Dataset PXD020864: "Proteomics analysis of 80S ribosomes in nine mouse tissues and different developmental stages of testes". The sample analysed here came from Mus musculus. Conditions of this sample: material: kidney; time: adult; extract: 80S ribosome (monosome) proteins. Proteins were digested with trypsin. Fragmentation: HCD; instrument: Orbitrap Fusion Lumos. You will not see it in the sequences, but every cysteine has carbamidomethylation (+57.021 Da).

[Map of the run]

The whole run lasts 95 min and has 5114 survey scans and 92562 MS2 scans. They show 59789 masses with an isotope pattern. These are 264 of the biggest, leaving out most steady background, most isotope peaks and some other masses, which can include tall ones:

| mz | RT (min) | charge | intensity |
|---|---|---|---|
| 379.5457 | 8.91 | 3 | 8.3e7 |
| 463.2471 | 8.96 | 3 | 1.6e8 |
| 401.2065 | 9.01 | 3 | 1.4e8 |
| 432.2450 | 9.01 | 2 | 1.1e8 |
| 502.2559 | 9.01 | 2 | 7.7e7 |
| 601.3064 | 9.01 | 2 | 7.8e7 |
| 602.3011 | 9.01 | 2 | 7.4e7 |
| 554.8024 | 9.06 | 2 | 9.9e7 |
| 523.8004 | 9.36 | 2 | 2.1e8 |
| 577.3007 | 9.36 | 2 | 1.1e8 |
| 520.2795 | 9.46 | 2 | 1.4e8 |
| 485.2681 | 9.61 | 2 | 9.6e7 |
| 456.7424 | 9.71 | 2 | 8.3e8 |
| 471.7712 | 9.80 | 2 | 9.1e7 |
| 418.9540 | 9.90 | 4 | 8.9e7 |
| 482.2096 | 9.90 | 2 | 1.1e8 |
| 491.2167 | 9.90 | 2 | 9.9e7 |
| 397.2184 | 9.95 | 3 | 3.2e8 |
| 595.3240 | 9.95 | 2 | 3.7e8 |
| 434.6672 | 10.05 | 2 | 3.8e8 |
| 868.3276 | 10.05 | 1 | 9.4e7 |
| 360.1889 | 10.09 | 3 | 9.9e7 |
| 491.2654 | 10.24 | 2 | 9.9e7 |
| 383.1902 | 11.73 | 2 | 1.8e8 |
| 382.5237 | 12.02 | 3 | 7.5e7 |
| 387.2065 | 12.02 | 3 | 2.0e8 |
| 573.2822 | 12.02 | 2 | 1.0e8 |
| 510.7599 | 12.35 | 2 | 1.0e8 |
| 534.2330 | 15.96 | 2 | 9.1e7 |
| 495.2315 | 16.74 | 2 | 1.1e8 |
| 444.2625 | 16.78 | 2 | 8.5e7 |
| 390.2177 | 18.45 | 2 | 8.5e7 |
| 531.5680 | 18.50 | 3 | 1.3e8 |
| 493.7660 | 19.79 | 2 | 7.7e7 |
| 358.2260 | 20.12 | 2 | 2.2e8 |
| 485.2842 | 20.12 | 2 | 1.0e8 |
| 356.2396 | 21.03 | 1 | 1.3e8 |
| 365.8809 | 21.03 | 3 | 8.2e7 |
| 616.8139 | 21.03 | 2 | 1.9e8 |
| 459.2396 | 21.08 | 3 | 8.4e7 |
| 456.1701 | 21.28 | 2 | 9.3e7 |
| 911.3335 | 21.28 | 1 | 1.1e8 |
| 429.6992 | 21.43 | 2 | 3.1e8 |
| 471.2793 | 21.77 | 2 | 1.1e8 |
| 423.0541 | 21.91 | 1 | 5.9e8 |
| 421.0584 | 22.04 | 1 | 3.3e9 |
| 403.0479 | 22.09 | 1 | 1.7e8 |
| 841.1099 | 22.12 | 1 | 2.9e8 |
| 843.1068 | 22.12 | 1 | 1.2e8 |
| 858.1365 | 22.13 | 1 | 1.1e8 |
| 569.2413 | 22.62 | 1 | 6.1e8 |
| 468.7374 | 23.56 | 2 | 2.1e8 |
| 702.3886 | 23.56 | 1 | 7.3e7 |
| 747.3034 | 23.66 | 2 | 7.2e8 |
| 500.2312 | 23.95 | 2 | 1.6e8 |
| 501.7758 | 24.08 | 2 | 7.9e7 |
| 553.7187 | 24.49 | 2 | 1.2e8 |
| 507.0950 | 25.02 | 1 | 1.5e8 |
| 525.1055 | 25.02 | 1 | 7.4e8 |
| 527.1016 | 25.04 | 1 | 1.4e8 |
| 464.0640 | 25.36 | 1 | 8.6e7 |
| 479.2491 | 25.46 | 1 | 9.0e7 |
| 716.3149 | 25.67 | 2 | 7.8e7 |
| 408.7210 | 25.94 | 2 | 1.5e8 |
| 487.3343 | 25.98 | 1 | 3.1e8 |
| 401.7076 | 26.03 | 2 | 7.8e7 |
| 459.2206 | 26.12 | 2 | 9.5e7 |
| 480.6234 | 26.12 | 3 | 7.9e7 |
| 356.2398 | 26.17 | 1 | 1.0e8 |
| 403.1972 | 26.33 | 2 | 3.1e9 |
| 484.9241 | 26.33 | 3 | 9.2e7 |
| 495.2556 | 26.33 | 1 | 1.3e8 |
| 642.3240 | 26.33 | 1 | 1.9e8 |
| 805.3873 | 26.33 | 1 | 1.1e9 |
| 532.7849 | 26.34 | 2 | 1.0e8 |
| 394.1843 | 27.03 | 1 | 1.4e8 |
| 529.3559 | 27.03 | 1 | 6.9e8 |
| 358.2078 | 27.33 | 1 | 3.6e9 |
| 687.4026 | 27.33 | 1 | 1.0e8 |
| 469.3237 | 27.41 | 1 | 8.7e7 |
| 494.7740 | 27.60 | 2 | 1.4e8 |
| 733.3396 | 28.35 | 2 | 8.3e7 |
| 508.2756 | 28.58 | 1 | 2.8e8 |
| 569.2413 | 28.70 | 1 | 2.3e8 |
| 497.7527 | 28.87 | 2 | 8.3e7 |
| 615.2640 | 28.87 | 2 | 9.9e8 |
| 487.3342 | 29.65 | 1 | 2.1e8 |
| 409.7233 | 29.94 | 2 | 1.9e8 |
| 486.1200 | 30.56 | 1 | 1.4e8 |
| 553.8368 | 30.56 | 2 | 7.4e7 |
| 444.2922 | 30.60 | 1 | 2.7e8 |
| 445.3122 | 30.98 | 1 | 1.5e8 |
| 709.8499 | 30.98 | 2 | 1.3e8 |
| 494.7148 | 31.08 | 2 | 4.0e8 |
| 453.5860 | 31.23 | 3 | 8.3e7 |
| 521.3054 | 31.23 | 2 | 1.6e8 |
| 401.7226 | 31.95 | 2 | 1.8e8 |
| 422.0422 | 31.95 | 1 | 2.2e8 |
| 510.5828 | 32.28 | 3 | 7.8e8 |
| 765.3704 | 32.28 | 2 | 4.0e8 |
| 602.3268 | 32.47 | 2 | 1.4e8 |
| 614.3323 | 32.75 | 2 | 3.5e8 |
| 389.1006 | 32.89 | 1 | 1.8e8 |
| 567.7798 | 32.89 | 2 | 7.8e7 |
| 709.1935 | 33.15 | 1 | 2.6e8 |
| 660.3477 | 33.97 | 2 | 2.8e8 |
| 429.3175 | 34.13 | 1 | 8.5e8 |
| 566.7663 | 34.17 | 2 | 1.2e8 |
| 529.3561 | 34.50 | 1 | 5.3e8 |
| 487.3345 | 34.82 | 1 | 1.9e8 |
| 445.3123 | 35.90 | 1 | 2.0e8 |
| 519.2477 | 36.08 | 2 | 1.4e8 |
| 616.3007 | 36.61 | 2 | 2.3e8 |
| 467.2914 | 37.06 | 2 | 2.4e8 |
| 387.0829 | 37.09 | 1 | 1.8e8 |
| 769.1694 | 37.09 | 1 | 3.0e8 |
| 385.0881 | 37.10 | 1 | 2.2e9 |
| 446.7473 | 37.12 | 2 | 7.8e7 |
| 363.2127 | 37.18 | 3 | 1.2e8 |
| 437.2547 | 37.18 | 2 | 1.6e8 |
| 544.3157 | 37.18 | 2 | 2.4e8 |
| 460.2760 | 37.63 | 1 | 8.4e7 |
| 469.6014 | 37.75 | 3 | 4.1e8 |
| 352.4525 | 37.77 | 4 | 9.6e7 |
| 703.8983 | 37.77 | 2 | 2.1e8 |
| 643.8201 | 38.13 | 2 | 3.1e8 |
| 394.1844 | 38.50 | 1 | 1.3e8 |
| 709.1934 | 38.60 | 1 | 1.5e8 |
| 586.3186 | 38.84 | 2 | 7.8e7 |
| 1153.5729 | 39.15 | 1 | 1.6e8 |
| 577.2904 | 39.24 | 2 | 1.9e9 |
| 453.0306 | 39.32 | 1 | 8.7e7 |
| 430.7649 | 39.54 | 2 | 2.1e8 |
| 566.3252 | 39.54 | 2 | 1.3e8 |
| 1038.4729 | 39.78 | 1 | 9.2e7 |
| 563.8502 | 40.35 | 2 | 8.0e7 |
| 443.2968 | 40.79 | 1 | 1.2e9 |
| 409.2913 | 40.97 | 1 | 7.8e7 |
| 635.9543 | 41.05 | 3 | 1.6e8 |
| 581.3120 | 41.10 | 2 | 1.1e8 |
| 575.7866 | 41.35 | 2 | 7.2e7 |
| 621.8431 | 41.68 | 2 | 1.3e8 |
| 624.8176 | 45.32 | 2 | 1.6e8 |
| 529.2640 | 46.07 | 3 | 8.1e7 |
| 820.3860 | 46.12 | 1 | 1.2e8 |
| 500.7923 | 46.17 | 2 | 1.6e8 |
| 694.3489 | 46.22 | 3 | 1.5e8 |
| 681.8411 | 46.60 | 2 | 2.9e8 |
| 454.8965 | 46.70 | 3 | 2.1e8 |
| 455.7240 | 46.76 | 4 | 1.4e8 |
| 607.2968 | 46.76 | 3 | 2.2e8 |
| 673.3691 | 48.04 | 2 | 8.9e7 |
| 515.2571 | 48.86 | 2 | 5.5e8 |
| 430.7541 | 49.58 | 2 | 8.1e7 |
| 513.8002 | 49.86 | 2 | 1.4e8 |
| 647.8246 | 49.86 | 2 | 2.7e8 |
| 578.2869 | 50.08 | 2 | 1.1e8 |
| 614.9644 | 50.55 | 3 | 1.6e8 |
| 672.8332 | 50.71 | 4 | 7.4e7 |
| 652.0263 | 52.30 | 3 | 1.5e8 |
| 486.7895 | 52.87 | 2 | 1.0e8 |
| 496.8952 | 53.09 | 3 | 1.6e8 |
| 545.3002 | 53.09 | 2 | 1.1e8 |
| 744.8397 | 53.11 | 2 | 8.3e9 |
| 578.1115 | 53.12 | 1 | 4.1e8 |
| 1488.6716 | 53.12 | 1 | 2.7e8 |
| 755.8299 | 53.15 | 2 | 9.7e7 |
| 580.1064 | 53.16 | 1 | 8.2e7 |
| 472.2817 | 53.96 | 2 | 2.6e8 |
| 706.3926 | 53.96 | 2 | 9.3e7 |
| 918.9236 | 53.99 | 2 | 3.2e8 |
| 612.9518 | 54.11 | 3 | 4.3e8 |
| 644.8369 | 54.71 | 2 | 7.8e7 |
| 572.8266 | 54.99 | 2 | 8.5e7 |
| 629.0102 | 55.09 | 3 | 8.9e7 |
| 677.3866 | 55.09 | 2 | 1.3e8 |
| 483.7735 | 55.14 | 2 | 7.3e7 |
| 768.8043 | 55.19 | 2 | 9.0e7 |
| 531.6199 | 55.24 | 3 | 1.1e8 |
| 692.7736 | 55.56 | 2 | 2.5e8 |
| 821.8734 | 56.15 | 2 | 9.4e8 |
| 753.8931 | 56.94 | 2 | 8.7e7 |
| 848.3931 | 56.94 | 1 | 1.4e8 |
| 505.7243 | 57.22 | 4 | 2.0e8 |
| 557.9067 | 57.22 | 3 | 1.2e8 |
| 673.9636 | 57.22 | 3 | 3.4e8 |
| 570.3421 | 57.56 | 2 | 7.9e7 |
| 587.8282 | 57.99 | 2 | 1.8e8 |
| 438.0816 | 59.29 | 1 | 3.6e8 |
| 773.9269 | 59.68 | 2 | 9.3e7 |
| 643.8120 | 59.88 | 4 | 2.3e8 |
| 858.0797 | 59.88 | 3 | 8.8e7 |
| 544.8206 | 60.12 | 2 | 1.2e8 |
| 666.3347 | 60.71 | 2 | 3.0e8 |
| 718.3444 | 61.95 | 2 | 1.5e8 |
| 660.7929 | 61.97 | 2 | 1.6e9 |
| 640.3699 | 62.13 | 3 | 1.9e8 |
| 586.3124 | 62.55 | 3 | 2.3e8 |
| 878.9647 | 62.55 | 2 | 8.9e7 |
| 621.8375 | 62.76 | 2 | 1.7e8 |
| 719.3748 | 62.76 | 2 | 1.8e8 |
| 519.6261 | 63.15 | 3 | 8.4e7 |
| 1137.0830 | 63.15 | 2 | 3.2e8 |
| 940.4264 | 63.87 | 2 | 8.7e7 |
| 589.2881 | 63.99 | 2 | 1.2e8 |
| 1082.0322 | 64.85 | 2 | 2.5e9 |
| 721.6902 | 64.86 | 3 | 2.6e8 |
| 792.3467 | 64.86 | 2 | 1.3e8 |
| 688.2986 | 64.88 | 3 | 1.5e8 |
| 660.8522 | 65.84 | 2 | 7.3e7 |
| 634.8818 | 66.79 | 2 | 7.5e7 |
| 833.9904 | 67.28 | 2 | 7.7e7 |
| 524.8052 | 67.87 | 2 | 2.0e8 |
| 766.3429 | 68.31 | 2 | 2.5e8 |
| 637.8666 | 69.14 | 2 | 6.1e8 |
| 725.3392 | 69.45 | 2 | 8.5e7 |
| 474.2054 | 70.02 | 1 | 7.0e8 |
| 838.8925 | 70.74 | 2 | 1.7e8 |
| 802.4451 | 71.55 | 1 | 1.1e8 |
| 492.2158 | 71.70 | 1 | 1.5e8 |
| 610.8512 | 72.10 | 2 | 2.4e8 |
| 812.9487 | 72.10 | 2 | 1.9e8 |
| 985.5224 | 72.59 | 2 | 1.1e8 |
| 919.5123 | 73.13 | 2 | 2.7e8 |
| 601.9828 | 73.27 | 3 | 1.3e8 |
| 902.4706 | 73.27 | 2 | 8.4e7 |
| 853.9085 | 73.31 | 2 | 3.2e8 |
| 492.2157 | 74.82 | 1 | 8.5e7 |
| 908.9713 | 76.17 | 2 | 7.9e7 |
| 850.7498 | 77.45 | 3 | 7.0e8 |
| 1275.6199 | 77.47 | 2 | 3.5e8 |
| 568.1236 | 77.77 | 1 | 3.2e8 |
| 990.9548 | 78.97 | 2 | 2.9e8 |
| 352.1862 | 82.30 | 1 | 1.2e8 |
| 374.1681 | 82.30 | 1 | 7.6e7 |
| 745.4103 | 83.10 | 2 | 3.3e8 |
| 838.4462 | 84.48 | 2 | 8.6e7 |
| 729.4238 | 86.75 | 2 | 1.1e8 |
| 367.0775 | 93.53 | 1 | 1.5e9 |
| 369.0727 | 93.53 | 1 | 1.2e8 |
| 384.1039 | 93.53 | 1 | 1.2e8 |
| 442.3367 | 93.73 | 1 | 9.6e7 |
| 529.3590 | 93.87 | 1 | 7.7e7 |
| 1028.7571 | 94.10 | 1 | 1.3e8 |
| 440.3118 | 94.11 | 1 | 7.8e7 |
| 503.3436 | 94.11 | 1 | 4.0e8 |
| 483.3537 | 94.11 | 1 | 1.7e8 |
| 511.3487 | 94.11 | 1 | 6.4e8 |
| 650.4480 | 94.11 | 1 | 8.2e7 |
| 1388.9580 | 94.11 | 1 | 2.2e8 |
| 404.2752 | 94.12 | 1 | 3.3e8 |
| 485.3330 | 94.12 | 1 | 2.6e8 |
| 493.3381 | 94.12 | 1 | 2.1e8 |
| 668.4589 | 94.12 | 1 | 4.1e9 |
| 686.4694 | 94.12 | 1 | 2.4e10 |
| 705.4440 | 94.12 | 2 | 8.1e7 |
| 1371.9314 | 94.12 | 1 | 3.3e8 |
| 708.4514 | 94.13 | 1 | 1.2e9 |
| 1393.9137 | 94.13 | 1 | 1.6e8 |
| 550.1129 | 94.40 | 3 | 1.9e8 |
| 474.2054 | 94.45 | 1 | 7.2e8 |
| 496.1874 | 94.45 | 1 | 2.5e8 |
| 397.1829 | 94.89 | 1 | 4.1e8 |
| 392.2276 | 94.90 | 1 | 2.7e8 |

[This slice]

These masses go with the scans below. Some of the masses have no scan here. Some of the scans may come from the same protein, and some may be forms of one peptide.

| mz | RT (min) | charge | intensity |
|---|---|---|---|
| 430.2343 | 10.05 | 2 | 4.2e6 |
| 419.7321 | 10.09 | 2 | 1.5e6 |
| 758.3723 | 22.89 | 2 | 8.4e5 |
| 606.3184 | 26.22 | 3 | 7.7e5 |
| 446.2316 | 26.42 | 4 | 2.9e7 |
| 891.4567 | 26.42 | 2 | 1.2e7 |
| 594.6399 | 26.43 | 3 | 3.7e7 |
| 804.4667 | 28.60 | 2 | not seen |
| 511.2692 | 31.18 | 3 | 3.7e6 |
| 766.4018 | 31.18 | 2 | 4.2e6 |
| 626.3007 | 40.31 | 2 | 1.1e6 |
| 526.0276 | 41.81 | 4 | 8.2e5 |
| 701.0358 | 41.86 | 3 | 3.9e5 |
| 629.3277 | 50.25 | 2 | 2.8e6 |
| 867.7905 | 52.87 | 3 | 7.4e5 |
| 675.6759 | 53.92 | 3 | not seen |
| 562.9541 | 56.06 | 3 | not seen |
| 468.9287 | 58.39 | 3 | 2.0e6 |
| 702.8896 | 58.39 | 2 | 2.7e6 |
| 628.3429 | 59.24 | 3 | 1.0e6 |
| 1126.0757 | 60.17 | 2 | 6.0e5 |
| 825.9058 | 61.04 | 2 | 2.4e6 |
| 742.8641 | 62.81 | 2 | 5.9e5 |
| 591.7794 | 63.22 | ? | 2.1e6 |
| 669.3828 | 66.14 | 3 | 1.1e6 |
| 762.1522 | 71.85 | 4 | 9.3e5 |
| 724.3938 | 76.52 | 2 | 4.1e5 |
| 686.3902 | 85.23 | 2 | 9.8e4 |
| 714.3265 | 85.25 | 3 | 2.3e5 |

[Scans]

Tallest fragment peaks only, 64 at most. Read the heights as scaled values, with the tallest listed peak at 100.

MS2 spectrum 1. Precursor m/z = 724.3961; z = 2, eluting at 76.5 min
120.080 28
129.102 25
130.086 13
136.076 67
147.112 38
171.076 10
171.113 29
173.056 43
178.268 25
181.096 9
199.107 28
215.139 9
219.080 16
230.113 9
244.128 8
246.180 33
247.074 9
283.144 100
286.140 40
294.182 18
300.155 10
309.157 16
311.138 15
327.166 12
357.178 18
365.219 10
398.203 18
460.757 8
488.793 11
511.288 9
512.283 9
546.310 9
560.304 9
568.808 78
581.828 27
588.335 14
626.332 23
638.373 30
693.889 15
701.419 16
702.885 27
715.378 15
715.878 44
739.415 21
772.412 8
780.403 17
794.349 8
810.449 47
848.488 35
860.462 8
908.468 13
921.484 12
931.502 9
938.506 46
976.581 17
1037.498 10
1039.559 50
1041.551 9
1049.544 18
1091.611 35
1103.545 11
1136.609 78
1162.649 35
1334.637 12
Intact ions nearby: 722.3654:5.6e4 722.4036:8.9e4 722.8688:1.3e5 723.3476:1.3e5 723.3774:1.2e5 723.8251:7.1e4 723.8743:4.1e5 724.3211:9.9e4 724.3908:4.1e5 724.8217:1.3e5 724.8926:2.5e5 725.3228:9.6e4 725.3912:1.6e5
Labelled peaks: {"147.112": "y1", "246.180": "y2", "588.335": "y5", "701.419": "y6", "848.488": "y7", "976.581": "y8", "488.793": "y8++", "1091.611": "y9", "546.310": "y9++", "1162.649": "y10", "581.828": "y10++", "638.373": "y11++", "173.056": "b1", "286.140": "b2", "357.178": "b3", "860.462": "b7", "1103.545": "b9", "129.102": "y1-H2O", "130.086": "y1-NH3", "715.878": "precursor-NH3++", "300.155": "IAD internal", "120.080": "imm. F"}
Proposed sequence: (carb)-EIADKFINEVVK 0.90
Protein: 4-trimethylaminobutyraldehyde dehydrogenase (Aldh9a1, Q9JLJ2)

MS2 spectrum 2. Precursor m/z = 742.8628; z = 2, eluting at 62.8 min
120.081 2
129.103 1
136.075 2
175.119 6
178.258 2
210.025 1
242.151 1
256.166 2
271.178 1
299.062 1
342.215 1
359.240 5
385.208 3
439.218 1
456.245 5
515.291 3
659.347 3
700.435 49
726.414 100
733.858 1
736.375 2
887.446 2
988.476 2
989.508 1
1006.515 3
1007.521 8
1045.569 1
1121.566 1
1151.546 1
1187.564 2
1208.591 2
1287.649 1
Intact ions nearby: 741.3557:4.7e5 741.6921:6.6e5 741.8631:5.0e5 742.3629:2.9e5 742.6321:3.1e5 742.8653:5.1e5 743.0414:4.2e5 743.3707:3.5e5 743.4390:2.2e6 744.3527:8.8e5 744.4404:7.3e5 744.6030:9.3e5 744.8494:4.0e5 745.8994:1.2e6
Labelled peaks: {"175.119": "y1", "515.291": "y5", "887.446": "y8", "988.476": "y9", "1151.546": "y10", "733.858": "precursor-H2O++", "136.075": "imm. Y"}
Proposed sequence: AVYYTWADPVGSR 0.90
Protein: Intermembrane lipid transfer protein VPS13A (Vps13a, Q5H8C4)

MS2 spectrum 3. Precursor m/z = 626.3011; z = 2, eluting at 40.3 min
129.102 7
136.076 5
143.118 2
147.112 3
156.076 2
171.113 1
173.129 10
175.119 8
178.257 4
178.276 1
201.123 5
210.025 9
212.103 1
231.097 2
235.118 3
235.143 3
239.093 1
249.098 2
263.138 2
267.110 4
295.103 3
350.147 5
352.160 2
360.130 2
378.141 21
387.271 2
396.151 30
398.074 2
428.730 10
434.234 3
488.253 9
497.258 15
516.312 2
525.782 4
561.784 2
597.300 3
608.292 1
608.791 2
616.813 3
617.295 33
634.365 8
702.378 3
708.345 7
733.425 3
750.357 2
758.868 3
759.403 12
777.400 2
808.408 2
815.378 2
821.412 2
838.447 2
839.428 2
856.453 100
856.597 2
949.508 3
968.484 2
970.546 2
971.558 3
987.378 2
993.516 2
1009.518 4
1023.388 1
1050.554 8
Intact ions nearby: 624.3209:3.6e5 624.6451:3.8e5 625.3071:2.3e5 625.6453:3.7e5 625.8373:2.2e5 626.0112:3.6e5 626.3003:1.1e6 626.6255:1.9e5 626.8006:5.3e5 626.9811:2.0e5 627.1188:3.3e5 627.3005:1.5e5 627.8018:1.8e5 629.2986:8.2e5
Labelled peaks: {"175.119": "y1", "387.271": "y3", "516.312": "y4", "702.378": "y6", "759.403": "y7", "856.453": "y8", "428.730": "y8++", "993.516": "y9", "497.258": "y9++", "561.784": "y10++", "396.151": "b3", "838.447": "y8-H2O", "839.428": "y8-NH3", "488.253": "y9-H2O++", "378.141": "b3-H2O", "231.097": "a2", "617.295": "precursor-H2O++", "212.103": "PGG internal", "235.118": "HP internal", "249.098": "EH-H2O internal", "267.110": "EH internal"}
Proposed sequence: EEHPGGEEVLR 0.99
Protein: Cytochrome b5 (Cyb5a, P56395)

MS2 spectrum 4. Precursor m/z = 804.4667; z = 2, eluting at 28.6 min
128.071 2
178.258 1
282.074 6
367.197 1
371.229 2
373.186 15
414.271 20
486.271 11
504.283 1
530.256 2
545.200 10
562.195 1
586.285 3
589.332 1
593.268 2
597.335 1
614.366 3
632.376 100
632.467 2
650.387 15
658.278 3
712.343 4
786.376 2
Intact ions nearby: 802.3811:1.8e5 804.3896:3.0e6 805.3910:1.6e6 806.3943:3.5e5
Labelled peaks: none
Proposed sequence: unknown

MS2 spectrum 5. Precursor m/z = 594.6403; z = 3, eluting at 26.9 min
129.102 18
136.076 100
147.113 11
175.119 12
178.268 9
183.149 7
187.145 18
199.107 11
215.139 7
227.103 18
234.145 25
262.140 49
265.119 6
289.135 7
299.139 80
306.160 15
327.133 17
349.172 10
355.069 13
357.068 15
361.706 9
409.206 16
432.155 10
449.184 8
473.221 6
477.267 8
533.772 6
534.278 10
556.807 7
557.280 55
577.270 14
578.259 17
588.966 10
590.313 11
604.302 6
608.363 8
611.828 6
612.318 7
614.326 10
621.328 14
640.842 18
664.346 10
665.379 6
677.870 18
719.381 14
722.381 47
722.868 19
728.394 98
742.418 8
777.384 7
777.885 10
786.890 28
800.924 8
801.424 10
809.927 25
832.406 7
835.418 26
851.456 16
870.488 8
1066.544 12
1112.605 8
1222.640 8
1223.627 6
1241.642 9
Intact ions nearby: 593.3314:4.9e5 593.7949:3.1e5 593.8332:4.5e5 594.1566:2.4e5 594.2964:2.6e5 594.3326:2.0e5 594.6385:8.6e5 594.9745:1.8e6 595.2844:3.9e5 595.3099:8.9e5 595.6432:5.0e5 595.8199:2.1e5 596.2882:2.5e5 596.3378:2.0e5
Labelled peaks: {"147.113": "y1", "234.145": "y2", "349.172": "y3", "477.267": "y4", "614.326": "y5", "742.418": "y6", "1112.605": "y9", "556.807": "y9++", "1241.642": "y10", "621.328": "y10++", "677.870": "y11++", "728.394": "y12++", "809.927": "y13++", "327.133": "b2", "129.102": "y1-H2O", "1223.627": "y10-H2O", "612.318": "y10-H2O++", "800.924": "y13-H2O++", "299.139": "a2", "588.966": "precursor-NH3+++", "187.145": "TL-CO internal", "215.139": "TL internal", "265.119": "YT internal", "473.221": "TLEE internal", "136.076": "imm. Y", "801.424": "y13-H2O++ isotope"}
Proposed sequence: YYTLEEIQKHKDSK 0.99
Protein: Cytochrome b5 (Cyb5a, P56395)

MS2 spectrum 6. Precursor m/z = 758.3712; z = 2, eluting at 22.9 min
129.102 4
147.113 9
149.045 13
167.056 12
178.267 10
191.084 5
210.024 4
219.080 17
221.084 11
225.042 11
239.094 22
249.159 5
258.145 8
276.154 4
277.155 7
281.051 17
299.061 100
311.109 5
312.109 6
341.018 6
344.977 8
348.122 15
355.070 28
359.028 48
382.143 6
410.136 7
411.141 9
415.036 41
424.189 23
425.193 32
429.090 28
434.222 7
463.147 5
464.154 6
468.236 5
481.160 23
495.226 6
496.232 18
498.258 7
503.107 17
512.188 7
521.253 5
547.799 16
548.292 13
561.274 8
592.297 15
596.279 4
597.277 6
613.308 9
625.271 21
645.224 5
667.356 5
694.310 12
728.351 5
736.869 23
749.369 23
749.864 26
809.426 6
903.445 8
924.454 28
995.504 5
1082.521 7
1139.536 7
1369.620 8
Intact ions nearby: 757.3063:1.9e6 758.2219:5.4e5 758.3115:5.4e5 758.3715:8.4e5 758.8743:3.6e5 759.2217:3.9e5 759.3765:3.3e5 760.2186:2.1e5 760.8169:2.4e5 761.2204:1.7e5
Labelled peaks: {"147.113": "y1", "276.154": "y2", "434.222": "y4", "521.253": "y5", "592.297": "y6", "903.445": "y9", "613.308": "b6", "809.426": "b8", "924.454": "b9", "995.504": "b10", "498.258": "b10++", "1082.521": "b11", "1139.536": "b12", "1369.620": "b14", "129.102": "y1-H2O", "258.145": "y2-H2O", "596.279": "b6-NH3", "561.274": "b12-H2O++", "749.369": "precursor-H2O++", "749.864": "precursor-NH3++"}
Proposed sequence: (carb)-GGARVEPVDASGTEK 0.30
Protein: 4-trimethylaminobutyraldehyde dehydrogenase (Aldh9a1, Q9JLJ2), if the peptide is right

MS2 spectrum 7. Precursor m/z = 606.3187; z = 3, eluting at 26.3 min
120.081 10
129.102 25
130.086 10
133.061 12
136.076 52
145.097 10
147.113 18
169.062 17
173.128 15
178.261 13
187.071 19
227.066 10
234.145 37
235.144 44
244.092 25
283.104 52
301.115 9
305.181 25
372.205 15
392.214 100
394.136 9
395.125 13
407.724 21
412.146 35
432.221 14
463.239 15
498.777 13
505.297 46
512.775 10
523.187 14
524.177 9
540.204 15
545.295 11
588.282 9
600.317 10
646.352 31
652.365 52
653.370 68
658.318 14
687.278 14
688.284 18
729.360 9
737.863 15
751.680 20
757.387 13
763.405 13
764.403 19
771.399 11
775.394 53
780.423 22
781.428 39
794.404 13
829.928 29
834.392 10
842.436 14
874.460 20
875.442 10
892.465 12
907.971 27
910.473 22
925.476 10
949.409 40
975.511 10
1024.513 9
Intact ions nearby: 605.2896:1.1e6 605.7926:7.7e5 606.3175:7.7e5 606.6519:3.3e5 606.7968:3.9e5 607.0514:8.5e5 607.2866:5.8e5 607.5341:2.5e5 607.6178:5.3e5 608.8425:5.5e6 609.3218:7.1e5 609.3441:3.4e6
Labelled peaks: {"147.113": "y1", "432.221": "y4", "646.352": "y6", "775.394": "y7", "874.460": "y8", "975.511": "y9", "658.318": "b5", "771.399": "b6", "842.436": "b7", "129.102": "y1-H2O", "130.086": "y1-NH3", "757.387": "y7-H2O", "925.476": "b8-H2O", "463.239": "b8-H2O++", "512.775": "b9-H2O++", "600.317": "precursor-H2O+++"}
Proposed sequence: ERKDEIATVETINNGK 0.99
Protein: 4-trimethylaminobutyraldehyde dehydrogenase (Aldh9a1, Q9JLJ2)

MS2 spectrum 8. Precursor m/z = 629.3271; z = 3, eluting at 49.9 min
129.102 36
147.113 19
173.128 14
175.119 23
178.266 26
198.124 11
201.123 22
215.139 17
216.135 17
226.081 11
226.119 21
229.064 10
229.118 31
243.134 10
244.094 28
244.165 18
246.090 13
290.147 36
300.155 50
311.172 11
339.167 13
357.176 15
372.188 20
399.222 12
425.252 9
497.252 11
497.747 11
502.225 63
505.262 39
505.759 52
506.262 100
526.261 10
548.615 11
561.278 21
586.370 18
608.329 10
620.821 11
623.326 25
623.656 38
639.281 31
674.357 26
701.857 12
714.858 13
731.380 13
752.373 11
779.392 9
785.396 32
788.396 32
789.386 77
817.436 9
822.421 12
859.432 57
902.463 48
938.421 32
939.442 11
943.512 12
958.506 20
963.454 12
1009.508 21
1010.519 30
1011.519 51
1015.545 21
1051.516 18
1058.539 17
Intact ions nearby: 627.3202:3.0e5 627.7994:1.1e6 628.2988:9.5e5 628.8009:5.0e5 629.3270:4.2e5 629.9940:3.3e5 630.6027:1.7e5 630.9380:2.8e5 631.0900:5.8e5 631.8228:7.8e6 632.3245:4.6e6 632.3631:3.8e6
Labelled peaks: {"175.119": "y1", "290.147": "y2", "502.225": "y4", "639.281": "y5", "752.373": "y6", "1051.516": "y9", "526.261": "y9++", "714.858": "y12++", "822.421": "y14++", "548.615": "y14+++", "243.134": "b2", "215.139": "a2", "623.326": "precursor-H2O+++", "623.656": "precursor-NH3+++"}
Proposed sequence: ELSKTYIIGELHPDDR 0.99
Protein: Cytochrome b5 (Cyb5a, P56395)
Probable second peptide in the scan: DLAVAGPEMQVK (2+, m/z 629.33): y1 147.113, b2 229.118, b3 300.155, b4 399.222, y7 788.396, y8 859.432, y9 958.506

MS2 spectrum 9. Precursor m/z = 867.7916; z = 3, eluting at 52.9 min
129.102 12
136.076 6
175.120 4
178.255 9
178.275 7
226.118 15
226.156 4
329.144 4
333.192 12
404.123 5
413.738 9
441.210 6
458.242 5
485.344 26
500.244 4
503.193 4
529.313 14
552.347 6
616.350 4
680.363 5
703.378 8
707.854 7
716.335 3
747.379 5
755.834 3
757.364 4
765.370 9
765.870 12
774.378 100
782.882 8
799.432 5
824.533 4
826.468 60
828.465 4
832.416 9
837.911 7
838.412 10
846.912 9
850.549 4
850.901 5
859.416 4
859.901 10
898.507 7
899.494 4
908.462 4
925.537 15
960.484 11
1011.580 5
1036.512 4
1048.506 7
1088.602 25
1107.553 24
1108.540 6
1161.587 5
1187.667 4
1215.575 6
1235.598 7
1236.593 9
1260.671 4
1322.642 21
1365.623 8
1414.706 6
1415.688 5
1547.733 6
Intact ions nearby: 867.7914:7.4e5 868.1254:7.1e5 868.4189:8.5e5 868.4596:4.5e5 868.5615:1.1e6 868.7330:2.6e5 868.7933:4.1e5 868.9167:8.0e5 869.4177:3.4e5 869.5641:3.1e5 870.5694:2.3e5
Labelled peaks: {"485.344": "y4", "826.468": "y7", "413.738": "y7++", "925.537": "y8", "1088.602": "y9", "1187.667": "y10", "799.432": "b8", "898.507": "b9", "1011.580": "b10", "1414.706": "b14", "707.854": "b14++", "1107.553": "b21++", "129.102": "y1-H2O", "404.123": "CGGE internal", "680.363": "PEDPKL internal", "136.076": "imm. Y"}
Proposed sequence: LAKEQGATVLCGGEVYVPEDPKLK 0.90
Protein: 4-trimethylaminobutyraldehyde dehydrogenase (Aldh9a1, Q9JLJ2)

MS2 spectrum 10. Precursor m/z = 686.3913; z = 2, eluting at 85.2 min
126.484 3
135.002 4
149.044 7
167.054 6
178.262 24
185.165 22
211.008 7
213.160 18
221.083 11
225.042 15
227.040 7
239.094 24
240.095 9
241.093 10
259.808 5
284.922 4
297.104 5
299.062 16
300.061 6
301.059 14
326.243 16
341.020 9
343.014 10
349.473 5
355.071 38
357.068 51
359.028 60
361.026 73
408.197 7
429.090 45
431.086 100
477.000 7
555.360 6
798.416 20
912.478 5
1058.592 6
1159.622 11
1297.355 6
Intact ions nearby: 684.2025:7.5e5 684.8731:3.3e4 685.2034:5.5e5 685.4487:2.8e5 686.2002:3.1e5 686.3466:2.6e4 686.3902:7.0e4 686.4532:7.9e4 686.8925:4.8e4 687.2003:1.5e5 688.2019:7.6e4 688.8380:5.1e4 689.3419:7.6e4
Labelled peaks: {"798.416": "y6", "1058.592": "y8", "1159.622": "y9", "213.160": "b2", "185.165": "a2"}
Proposed sequence: IVTFIPFYMIK 0.55
Protein: Intermembrane lipid transfer protein VPS13A (Vps13a, Q5H8C4), if the peptide is right

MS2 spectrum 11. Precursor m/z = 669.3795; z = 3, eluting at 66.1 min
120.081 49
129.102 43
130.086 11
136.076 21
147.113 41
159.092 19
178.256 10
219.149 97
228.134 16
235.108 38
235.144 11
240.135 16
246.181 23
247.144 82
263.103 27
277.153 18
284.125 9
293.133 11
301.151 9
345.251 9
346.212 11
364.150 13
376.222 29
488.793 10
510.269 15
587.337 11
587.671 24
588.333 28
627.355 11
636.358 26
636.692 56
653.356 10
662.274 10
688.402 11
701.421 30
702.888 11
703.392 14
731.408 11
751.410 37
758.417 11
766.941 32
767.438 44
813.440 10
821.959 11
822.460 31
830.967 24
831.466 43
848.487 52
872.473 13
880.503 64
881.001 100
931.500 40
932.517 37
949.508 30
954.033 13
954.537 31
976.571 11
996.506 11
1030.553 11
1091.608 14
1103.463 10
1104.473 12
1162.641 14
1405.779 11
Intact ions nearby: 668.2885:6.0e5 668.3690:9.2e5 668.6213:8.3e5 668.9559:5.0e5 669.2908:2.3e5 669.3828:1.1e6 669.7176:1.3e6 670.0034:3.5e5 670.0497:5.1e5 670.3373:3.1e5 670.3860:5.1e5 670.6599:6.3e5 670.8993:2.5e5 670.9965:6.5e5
Relative to scan 1, the neutral mass is about 558.34 Da heavier. Recurring here: scan 1's y2, y5, y6, y7, y8, y8++, y9 and y10. Moved by the same mass: scan 1's b1 to 731.408 (b6 here).
Labelled peaks: {"147.113": "y1", "246.181": "y2", "345.251": "y3", "588.333": "y5", "701.421": "y6", "848.487": "y7", "976.571": "y8", "488.793": "y8++", "1091.608": "y9", "1162.641": "y10", "702.888": "y12++", "830.967": "y14++", "880.503": "y15++", "587.337": "y15+++", "954.033": "y16++", "636.358": "y16+++", "247.144": "b2", "346.212": "b3", "731.408": "b6", "1030.553": "b9", "653.356": "b11++", "129.102": "y1-H2O", "130.086": "y1-NH3", "831.466": "y7-NH3", "821.959": "y14-H2O++", "822.460": "y14-NH3++", "758.417": "b13-NH3++", "872.473": "b15-NH3++", "219.149": "a2", "228.134": "VQ internal", "120.081": "imm. F", "636.692": "y16+++ isotope", "703.392": "y12++ isotope", "881.001": "y15++ isotope"}
Proposed sequence: VFVQKEIADKFINEVVK 0.99
Protein: 4-trimethylaminobutyraldehyde dehydrogenase (Aldh9a1, Q9JLJ2)

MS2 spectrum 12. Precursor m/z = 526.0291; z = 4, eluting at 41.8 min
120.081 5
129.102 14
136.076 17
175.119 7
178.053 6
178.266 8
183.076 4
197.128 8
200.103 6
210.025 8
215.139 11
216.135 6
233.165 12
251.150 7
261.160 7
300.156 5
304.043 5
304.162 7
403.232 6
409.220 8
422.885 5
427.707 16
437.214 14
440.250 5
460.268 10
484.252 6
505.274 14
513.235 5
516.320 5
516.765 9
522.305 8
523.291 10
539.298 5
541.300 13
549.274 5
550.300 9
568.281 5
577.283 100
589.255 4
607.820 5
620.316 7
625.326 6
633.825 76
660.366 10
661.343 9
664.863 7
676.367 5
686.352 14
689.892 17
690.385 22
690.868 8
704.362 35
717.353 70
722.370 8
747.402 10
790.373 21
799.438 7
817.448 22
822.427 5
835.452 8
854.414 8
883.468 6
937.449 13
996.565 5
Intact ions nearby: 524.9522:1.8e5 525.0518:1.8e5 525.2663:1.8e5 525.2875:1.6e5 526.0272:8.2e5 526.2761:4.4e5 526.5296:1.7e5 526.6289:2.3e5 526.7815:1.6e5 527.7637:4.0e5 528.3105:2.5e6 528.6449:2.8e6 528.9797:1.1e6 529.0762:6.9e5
Against scan 8, the neutral mass is about 215.13 Da heavier. Moved by the same mass, divided by the ion's charge: scan 8's y2 to 505.274 (y4 here), y4 to 717.353 (y6 here), y5 to 854.414 (y7 here), y9++ to 633.825 (y11++ here), y12++ to 822.427 (y14++ here).
Labelled peaks: {"505.274": "y4", "717.353": "y6", "854.414": "y7", "427.707": "y7++", "484.252": "y8++", "577.283": "y10++", "633.825": "y11++", "422.885": "y11+++", "822.427": "y14++", "620.316": "y16+++", "722.370": "b6", "835.452": "b7", "129.102": "y1-H2O", "216.135": "y2-H2O", "568.281": "y10-H2O++", "440.250": "b4-H2O", "541.300": "b5-H2O", "704.362": "b6-H2O", "817.448": "b7-H2O", "409.220": "b7-H2O++", "215.139": "a2", "251.150": "LH internal", "300.156": "IGE internal", "437.214": "GELH internal", "136.076": "imm. Y"}
Proposed sequence: ELSKTYIIGELHPDDRSK 0.99
Protein: Cytochrome b5 (Cyb5a, P56395)

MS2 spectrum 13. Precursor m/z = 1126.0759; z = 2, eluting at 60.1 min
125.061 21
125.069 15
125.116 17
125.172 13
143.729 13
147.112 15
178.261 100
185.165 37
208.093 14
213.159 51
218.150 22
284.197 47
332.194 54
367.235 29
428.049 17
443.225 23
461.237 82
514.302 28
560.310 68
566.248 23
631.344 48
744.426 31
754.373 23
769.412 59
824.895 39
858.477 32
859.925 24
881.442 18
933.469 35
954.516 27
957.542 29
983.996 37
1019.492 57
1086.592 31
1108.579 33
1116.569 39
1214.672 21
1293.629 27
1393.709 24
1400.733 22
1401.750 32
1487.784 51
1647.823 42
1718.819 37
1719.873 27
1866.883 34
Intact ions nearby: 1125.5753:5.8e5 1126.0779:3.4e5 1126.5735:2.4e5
Labelled peaks: {"147.112": "y1", "218.150": "y2", "332.194": "y3", "461.237": "y4", "560.310": "y5", "631.344": "y6", "744.426": "y7", "858.477": "y8", "957.542": "y9", "1086.592": "y10", "1214.672": "y11", "1400.733": "y13", "1487.784": "y14", "1647.823": "y15", "1718.819": "y16", "859.925": "y16++", "933.469": "y17++", "983.996": "y18++", "1019.492": "y19++", "213.159": "b2", "284.197": "b3", "1293.629": "b12", "443.225": "y4-H2O", "367.235": "b4-H2O", "514.302": "b5-H2O", "185.165": "a2", "1116.569": "precursor-H2O++"}
Proposed sequence: VIATFACSGEKEVNLAVENAK selected as M+1 0.99
Protein: 4-trimethylaminobutyraldehyde dehydrogenase (Aldh9a1, Q9JLJ2)

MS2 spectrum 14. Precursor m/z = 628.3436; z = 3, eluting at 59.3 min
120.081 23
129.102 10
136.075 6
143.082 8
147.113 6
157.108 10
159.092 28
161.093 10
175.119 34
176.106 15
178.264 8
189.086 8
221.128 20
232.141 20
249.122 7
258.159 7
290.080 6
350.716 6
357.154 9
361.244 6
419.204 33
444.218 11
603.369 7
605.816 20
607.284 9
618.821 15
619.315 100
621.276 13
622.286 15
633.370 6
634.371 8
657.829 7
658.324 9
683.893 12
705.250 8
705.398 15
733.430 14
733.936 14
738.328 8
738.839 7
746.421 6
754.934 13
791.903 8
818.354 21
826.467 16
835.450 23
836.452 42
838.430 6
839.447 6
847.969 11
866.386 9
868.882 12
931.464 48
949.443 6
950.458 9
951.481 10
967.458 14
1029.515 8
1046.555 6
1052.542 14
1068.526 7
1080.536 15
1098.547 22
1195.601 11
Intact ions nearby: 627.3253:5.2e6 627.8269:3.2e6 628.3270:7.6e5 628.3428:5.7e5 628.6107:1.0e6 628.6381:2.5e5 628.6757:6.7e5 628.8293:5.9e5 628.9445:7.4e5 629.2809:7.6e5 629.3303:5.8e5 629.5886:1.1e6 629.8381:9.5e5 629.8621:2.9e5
Labelled peaks: {"147.113": "y1", "361.244": "y3", "1046.555": "y8", "705.398": "y11++", "754.934": "y12++", "847.969": "y13++", "189.086": "b2", "129.102": "y1-H2O", "746.421": "y12-NH3++", "357.154": "b3-H2O", "161.093": "a2", "136.075": "imm. Y", "159.092": "imm. W"}
Proposed sequence: STWVILHHK(carb)VYDLTK 0.35
Protein: Cytochrome b5 (Cyb5a, P56395), if the peptide is right

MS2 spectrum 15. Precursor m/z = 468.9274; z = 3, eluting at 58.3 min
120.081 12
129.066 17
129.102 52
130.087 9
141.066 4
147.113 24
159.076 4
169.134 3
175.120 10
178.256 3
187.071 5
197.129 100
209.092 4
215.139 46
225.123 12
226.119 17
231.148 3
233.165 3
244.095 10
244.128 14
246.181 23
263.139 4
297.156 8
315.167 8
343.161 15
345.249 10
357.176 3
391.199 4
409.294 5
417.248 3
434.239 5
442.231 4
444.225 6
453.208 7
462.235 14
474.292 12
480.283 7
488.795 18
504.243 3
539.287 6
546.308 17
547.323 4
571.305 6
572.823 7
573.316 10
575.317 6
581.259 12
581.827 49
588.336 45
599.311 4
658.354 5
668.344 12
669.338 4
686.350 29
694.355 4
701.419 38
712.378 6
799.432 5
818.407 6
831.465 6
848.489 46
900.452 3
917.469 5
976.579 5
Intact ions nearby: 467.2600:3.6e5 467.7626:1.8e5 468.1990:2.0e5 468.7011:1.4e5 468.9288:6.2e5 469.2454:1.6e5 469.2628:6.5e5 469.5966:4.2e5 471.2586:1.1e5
Against scan 1, the neutral mass is about 43.02 Da lighter. Shared peaks include scan 1's y2, y5, y6, y7, y8, y8++, y9++ and y10++.
Labelled peaks: {"147.113": "y1", "246.181": "y2", "345.249": "y3", "474.292": "y4", "588.336": "y5", "701.419": "y6", "848.489": "y7", "976.579": "y8", "488.795": "y8++", "546.308": "y9++", "581.827": "y10++", "129.102": "y1-H2O", "130.087": "y1-NH3", "571.305": "y5-NH3", "831.465": "y7-NH3", "480.283": "y8-NH3++", "572.823": "y10-H2O++", "573.316": "y10-NH3++", "225.123": "b2-H2O", "539.287": "b5-H2O", "686.350": "b6-H2O", "799.432": "b7-H2O", "215.139": "a2", "159.076": "AD-CO internal", "187.071": "AD internal", "244.095": "NE internal", "244.128": "DK internal", "315.167": "ADK internal", "343.161": "NEV internal", "357.176": "INE internal", "391.199": "DKF internal", "442.231": "NEVV internal", "462.235": "ADKF internal", "504.243": "FINE internal", "120.081": "imm. F"}
Proposed sequence: EIADKFINEVVK 0.99
Protein: 4-trimethylaminobutyraldehyde dehydrogenase (Aldh9a1, Q9JLJ2)

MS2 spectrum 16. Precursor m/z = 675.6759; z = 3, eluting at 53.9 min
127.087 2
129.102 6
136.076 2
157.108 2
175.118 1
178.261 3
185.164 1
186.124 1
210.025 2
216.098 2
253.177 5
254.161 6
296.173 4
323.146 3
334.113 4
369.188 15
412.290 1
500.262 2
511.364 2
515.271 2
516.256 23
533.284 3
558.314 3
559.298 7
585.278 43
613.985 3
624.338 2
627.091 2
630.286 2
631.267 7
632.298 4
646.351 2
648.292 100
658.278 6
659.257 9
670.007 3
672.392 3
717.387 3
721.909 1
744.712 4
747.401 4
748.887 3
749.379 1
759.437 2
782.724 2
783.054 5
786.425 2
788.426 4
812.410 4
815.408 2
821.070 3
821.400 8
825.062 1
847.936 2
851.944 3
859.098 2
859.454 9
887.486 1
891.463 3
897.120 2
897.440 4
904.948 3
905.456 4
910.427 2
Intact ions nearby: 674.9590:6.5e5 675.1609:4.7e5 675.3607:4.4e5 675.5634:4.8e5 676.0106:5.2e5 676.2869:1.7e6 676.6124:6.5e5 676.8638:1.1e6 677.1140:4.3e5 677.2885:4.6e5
Labelled peaks: {"175.118": "y1", "646.351": "y5", "717.387": "y6", "788.426": "y7", "859.454": "y8", "558.314": "y11++", "721.909": "y14++", "786.425": "y15++", "851.944": "y16++", "613.985": "y17+++", "323.146": "b3", "910.427": "b8", "157.108": "y1-H2O", "670.007": "precursor-NH3+++"}
Proposed sequence: ANHMEVLDAGKAAAQTLER 0.90
Protein: Purine nucleoside phosphorylase (Pnp, P23492)

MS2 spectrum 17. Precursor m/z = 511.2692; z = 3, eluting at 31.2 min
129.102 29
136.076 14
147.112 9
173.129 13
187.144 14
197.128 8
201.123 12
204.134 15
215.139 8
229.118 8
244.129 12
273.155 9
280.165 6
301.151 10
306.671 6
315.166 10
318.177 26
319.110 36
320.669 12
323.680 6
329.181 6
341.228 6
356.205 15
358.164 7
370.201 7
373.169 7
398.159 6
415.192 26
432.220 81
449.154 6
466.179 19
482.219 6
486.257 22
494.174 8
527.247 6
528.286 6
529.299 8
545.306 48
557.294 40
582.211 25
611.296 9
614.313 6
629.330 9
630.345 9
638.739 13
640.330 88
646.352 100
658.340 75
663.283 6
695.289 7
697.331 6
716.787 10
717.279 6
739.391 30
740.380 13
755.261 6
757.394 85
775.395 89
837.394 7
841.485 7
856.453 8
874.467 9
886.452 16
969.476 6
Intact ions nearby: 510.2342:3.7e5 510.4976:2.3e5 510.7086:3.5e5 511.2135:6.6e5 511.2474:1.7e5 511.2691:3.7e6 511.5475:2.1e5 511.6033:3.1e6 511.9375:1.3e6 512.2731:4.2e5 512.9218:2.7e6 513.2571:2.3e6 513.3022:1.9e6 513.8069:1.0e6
Relative to scan 7, the neutral mass is about 285.15 Da lighter. The peaks in common include scan 7's y1, y4, y6, y7 and y8. Shifted by that mass: scan 7's b5 to 373.169 (b3 here), b6 to 486.257 (b4 here), b7 to 557.294 (b5 here).
Labelled peaks: {"147.112": "y1", "204.134": "y2", "318.177": "y3", "432.220": "y4", "545.306": "y5", "273.155": "y5++", "646.352": "y6", "323.680": "y6++", "775.395": "y7", "874.467": "y8", "244.129": "b2", "373.169": "b3", "486.257": "b4", "557.294": "b5", "658.340": "b6", "886.452": "b8", "129.102": "y1-H2O", "301.151": "y3-NH3", "415.192": "y4-NH3", "629.330": "y6-NH3", "315.166": "y6-NH3++", "856.453": "y8-H2O", "640.330": "b6-H2O", "320.669": "b6-H2O++", "739.391": "b7-H2O", "740.380": "b7-NH3", "370.201": "b7-H2O++", "529.299": "a5", "630.345": "a6", "173.129": "TV-CO internal", "187.144": "TI-CO internal", "197.128": "TI-H2O internal", "201.123": "TV internal", "215.139": "TI internal", "229.118": "VE internal", "329.181": "TIN internal"}
Proposed sequence: KDEIATVETINNGK 0.99
Protein: 4-trimethylaminobutyraldehyde dehydrogenase (Aldh9a1, Q9JLJ2)

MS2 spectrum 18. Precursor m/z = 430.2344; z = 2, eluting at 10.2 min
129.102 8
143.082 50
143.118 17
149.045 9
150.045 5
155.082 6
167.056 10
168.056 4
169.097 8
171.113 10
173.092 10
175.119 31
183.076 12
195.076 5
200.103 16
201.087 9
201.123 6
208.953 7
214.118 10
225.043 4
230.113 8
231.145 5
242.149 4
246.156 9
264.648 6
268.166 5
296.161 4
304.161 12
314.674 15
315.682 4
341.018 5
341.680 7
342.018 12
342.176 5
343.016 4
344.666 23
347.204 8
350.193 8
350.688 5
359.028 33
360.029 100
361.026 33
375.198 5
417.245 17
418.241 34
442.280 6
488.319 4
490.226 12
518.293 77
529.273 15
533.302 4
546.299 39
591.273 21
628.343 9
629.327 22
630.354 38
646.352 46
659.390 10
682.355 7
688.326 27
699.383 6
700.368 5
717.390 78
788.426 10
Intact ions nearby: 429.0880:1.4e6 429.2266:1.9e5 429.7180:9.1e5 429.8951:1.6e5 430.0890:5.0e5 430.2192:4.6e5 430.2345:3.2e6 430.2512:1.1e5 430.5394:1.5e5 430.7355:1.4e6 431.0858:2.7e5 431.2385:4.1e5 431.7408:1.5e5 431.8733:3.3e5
Compared with scan 16, this peptide measures about 1165.55 Da lighter. The peaks in common include scan 16's y1, y5, y6 and y7.
Labelled peaks: {"175.119": "y1", "304.161": "y2", "417.245": "y3", "518.293": "y4", "646.352": "y5", "717.390": "y6", "788.426": "y7", "143.082": "b2", "214.118": "b3", "342.176": "b4", "628.343": "y5-H2O", "629.327": "y5-NH3", "314.674": "y5-H2O++", "699.383": "y6-H2O", "700.368": "y6-NH3", "350.193": "y6-H2O++", "350.688": "y6-NH3++"}
Proposed sequence: AAAQTLER 0.99
Protein: Purine nucleoside phosphorylase (Pnp, P23492)

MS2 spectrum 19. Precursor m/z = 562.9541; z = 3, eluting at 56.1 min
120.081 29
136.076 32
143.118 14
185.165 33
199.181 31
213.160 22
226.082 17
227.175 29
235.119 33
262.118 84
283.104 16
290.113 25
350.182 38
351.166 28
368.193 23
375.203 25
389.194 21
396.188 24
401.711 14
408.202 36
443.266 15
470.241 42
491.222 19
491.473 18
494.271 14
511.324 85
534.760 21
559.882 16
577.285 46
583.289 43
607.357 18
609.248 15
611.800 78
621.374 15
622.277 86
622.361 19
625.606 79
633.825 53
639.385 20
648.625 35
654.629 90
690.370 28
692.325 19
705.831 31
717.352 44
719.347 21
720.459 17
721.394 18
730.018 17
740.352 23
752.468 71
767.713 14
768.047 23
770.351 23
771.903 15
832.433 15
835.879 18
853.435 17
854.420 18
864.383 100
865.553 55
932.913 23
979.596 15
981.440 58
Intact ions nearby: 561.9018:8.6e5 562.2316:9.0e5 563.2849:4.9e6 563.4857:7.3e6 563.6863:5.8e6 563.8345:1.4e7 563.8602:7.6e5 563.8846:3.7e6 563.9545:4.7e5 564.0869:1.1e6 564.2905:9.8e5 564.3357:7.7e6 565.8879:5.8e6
Labelled peaks: {"717.352": "y6", "854.420": "y7", "577.285": "y10++", "633.825": "y11++", "690.370": "y12++", "771.903": "y13++", "290.113": "b2-H2O", "136.076": "imm. Y"}
Proposed sequence: (carb)-TYIIGELHPDDRSK 0.40
Protein: Cytochrome b5 (Cyb5a, P56395), if the peptide is right

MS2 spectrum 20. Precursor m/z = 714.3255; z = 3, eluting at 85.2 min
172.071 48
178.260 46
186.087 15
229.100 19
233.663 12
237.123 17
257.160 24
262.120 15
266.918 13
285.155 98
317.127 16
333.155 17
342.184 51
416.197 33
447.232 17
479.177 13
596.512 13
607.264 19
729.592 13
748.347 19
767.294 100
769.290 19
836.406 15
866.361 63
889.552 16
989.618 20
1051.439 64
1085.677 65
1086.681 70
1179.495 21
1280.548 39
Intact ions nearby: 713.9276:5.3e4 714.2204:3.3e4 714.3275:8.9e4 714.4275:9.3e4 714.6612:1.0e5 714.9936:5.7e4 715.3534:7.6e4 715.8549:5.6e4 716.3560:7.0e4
Labelled peaks: {"447.232": "y4", "607.264": "y5", "767.294": "y6", "866.361": "y7", "1051.439": "y9", "1179.495": "y10", "1280.548": "y11", "172.071": "b2", "285.155": "b3", "416.197": "b4", "748.347": "b7", "257.160": "a3", "186.087": "AN internal", "262.120": "NF internal", "317.127": "MAN internal", "333.155": "ANF internal"}
Proposed sequence: (carb)-GALMANFLTQGQVCCNGTR 0.85
Protein: 4-trimethylaminobutyraldehyde dehydrogenase (Aldh9a1, Q9JLJ2)

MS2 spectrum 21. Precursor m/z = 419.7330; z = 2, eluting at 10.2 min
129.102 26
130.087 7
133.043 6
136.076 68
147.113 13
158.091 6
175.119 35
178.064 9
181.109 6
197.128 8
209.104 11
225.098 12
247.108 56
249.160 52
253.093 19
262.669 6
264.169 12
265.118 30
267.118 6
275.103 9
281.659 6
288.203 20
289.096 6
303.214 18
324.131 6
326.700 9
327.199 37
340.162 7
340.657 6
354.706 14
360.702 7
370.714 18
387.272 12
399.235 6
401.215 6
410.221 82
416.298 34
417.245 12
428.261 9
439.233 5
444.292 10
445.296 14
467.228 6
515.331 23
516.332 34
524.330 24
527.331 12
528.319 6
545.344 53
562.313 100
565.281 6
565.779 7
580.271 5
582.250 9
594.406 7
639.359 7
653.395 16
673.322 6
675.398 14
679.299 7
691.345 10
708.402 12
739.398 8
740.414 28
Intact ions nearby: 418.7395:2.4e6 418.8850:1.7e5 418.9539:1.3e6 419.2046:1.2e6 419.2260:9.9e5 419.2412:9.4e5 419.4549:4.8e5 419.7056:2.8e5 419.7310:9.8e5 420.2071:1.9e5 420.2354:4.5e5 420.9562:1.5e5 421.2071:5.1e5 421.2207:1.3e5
Labelled peaks: {"175.119": "y1", "303.214": "y2", "562.313": "y5", "281.659": "y5++", "675.398": "y6", "158.091": "y1-NH3", "249.160": "a2", "136.076": "imm. Y"}
Proposed sequence: YIGMAKR 0.90
Protein: ADP-ribosylation factor-like protein 6-interacting protein 1 (Arl6ip1, Q9JKW0)

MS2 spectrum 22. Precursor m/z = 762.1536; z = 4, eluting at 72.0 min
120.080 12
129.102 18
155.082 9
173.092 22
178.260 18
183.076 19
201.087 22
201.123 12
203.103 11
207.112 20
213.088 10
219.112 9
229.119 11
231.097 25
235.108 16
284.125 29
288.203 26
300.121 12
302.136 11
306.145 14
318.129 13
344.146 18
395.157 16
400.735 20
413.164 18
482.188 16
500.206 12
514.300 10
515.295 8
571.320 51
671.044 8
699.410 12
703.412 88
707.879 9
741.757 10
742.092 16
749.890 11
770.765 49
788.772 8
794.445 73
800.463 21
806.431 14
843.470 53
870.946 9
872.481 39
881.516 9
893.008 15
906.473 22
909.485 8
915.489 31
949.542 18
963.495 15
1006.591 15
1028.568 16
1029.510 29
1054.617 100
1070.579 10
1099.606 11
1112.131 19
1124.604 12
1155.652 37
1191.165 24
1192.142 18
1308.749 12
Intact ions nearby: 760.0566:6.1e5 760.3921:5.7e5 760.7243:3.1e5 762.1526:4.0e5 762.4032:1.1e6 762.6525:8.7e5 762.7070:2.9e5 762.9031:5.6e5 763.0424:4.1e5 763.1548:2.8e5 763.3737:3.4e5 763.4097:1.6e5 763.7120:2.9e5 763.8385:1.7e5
Labelled peaks: {"288.203": "y2", "514.300": "y4", "571.320": "y5", "699.410": "y6", "800.463": "y7", "400.735": "y7++", "915.489": "y8", "1028.568": "y9", "1099.606": "y10", "893.008": "y16++", "949.542": "y17++", "1054.617": "y19++", "703.412": "y19+++", "1112.131": "y20++", "741.757": "y20+++", "1155.652": "y21++", "770.765": "y21+++", "1191.165": "y22++", "794.445": "y22+++", "843.470": "y23+++", "872.481": "y24+++", "201.087": "b2", "302.136": "b3", "183.076": "b2-H2O", "284.125": "b3-H2O", "413.164": "b4-H2O", "173.092": "a2", "155.082": "GP internal", "201.123": "LD-CO internal", "203.103": "TE-CO internal", "207.112": "SF-CO internal", "213.088": "DP internal", "219.112": "FA internal", "229.119": "LD internal", "231.097": "TE internal", "235.108": "SF internal", "300.121": "SDP internal", "306.145": "SFA internal", "318.129": "TES internal", "120.080": "imm. F", "742.092": "y20+++ isotope"}
Proposed sequence: EATESFASDPILYRPVAVALDTKGPEIR 0.99
Protein: Pyruvate kinase PKM (Pkm, P52480)

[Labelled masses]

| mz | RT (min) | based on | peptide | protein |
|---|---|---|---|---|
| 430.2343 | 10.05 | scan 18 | AAAQTLER | Pnp |
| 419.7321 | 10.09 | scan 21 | YIGMAKR | Arl6ip1 |
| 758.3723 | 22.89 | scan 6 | (carb)-GGARVEPVDASGTEK (only a guess) | Aldh9a1, if the peptide is right |
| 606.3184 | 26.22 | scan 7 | ERKDEIATVETINNGK | Aldh9a1 |
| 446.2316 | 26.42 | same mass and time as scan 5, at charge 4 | YYTLEEIQKHKDSK | Cyb5a |
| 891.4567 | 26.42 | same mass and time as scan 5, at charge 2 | YYTLEEIQKHKDSK | Cyb5a |
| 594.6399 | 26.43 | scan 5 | YYTLEEIQKHKDSK | Cyb5a |
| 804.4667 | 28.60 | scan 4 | no label | - |
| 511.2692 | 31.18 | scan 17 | KDEIATVETINNGK | Aldh9a1 |
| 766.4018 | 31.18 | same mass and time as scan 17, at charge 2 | KDEIATVETINNGK | Aldh9a1 |
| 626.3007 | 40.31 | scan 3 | EEHPGGEEVLR | Cyb5a |
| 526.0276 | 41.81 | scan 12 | ELSKTYIIGELHPDDRSK | Cyb5a |
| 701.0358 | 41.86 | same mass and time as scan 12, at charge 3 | ELSKTYIIGELHPDDRSK | Cyb5a |
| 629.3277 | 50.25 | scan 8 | ELSKTYIIGELHPDDR | Cyb5a |
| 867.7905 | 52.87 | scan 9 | LAKEQGATVLCGGEVYVPEDPKLK | Aldh9a1 |
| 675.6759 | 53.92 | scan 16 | ANHMEVLDAGKAAAQTLER | Pnp |
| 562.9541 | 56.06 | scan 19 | (carb)-TYIIGELHPDDRSK (only a guess) | Cyb5a, if the peptide is right |
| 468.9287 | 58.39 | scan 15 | EIADKFINEVVK | Aldh9a1 |
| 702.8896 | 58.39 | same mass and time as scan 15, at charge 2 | EIADKFINEVVK | Aldh9a1 |
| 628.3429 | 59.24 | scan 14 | STWVILHHK(carb)VYDLTK (only a guess) | Cyb5a, if the peptide is right |
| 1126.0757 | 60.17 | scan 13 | VIATFACSGEKEVNLAVENAK selected as M+1 | Aldh9a1 |
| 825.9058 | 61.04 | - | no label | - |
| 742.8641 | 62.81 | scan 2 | AVYYTWADPVGSR | Vps13a |
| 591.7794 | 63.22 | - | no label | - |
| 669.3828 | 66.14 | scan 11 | VFVQKEIADKFINEVVK | Aldh9a1 |
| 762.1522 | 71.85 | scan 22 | EATESFASDPILYRPVAVALDTKGPEIR | Pkm |
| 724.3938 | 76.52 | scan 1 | (carb)-EIADKFINEVVK | Aldh9a1 |
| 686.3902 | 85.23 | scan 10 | IVTFIPFYMIK (uncertain) | Vps13a, if the peptide is right |
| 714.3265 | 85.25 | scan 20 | (carb)-GALMANFLTQGQVCCNGTR | Aldh9a1 |

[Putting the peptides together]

- Scans 1, 7, 9, 11, 13, 15, 17 and 20: 7 peptides of 4-trimethylaminobutyraldehyde dehydrogenase (Aldh9a1, Q9JLJ2). These scans cover residues 39-59, 86-101, 275-310 and 345-368 of its 494 residues. Scan 6 may belong here too.
- Scans 3, 5, 8 and 12: 4 peptides of Cytochrome b5 (Cyb5a, P56395). These scans cover residues 11-24, 42-52 and 74-91 of its 134 residues. Scans 14 and 19 may belong here too.
- Scans 16 and 18: 2 peptides of Purine nucleoside phosphorylase (Pnp, P23492). These scans cover residues 255-273 of its 289 residues.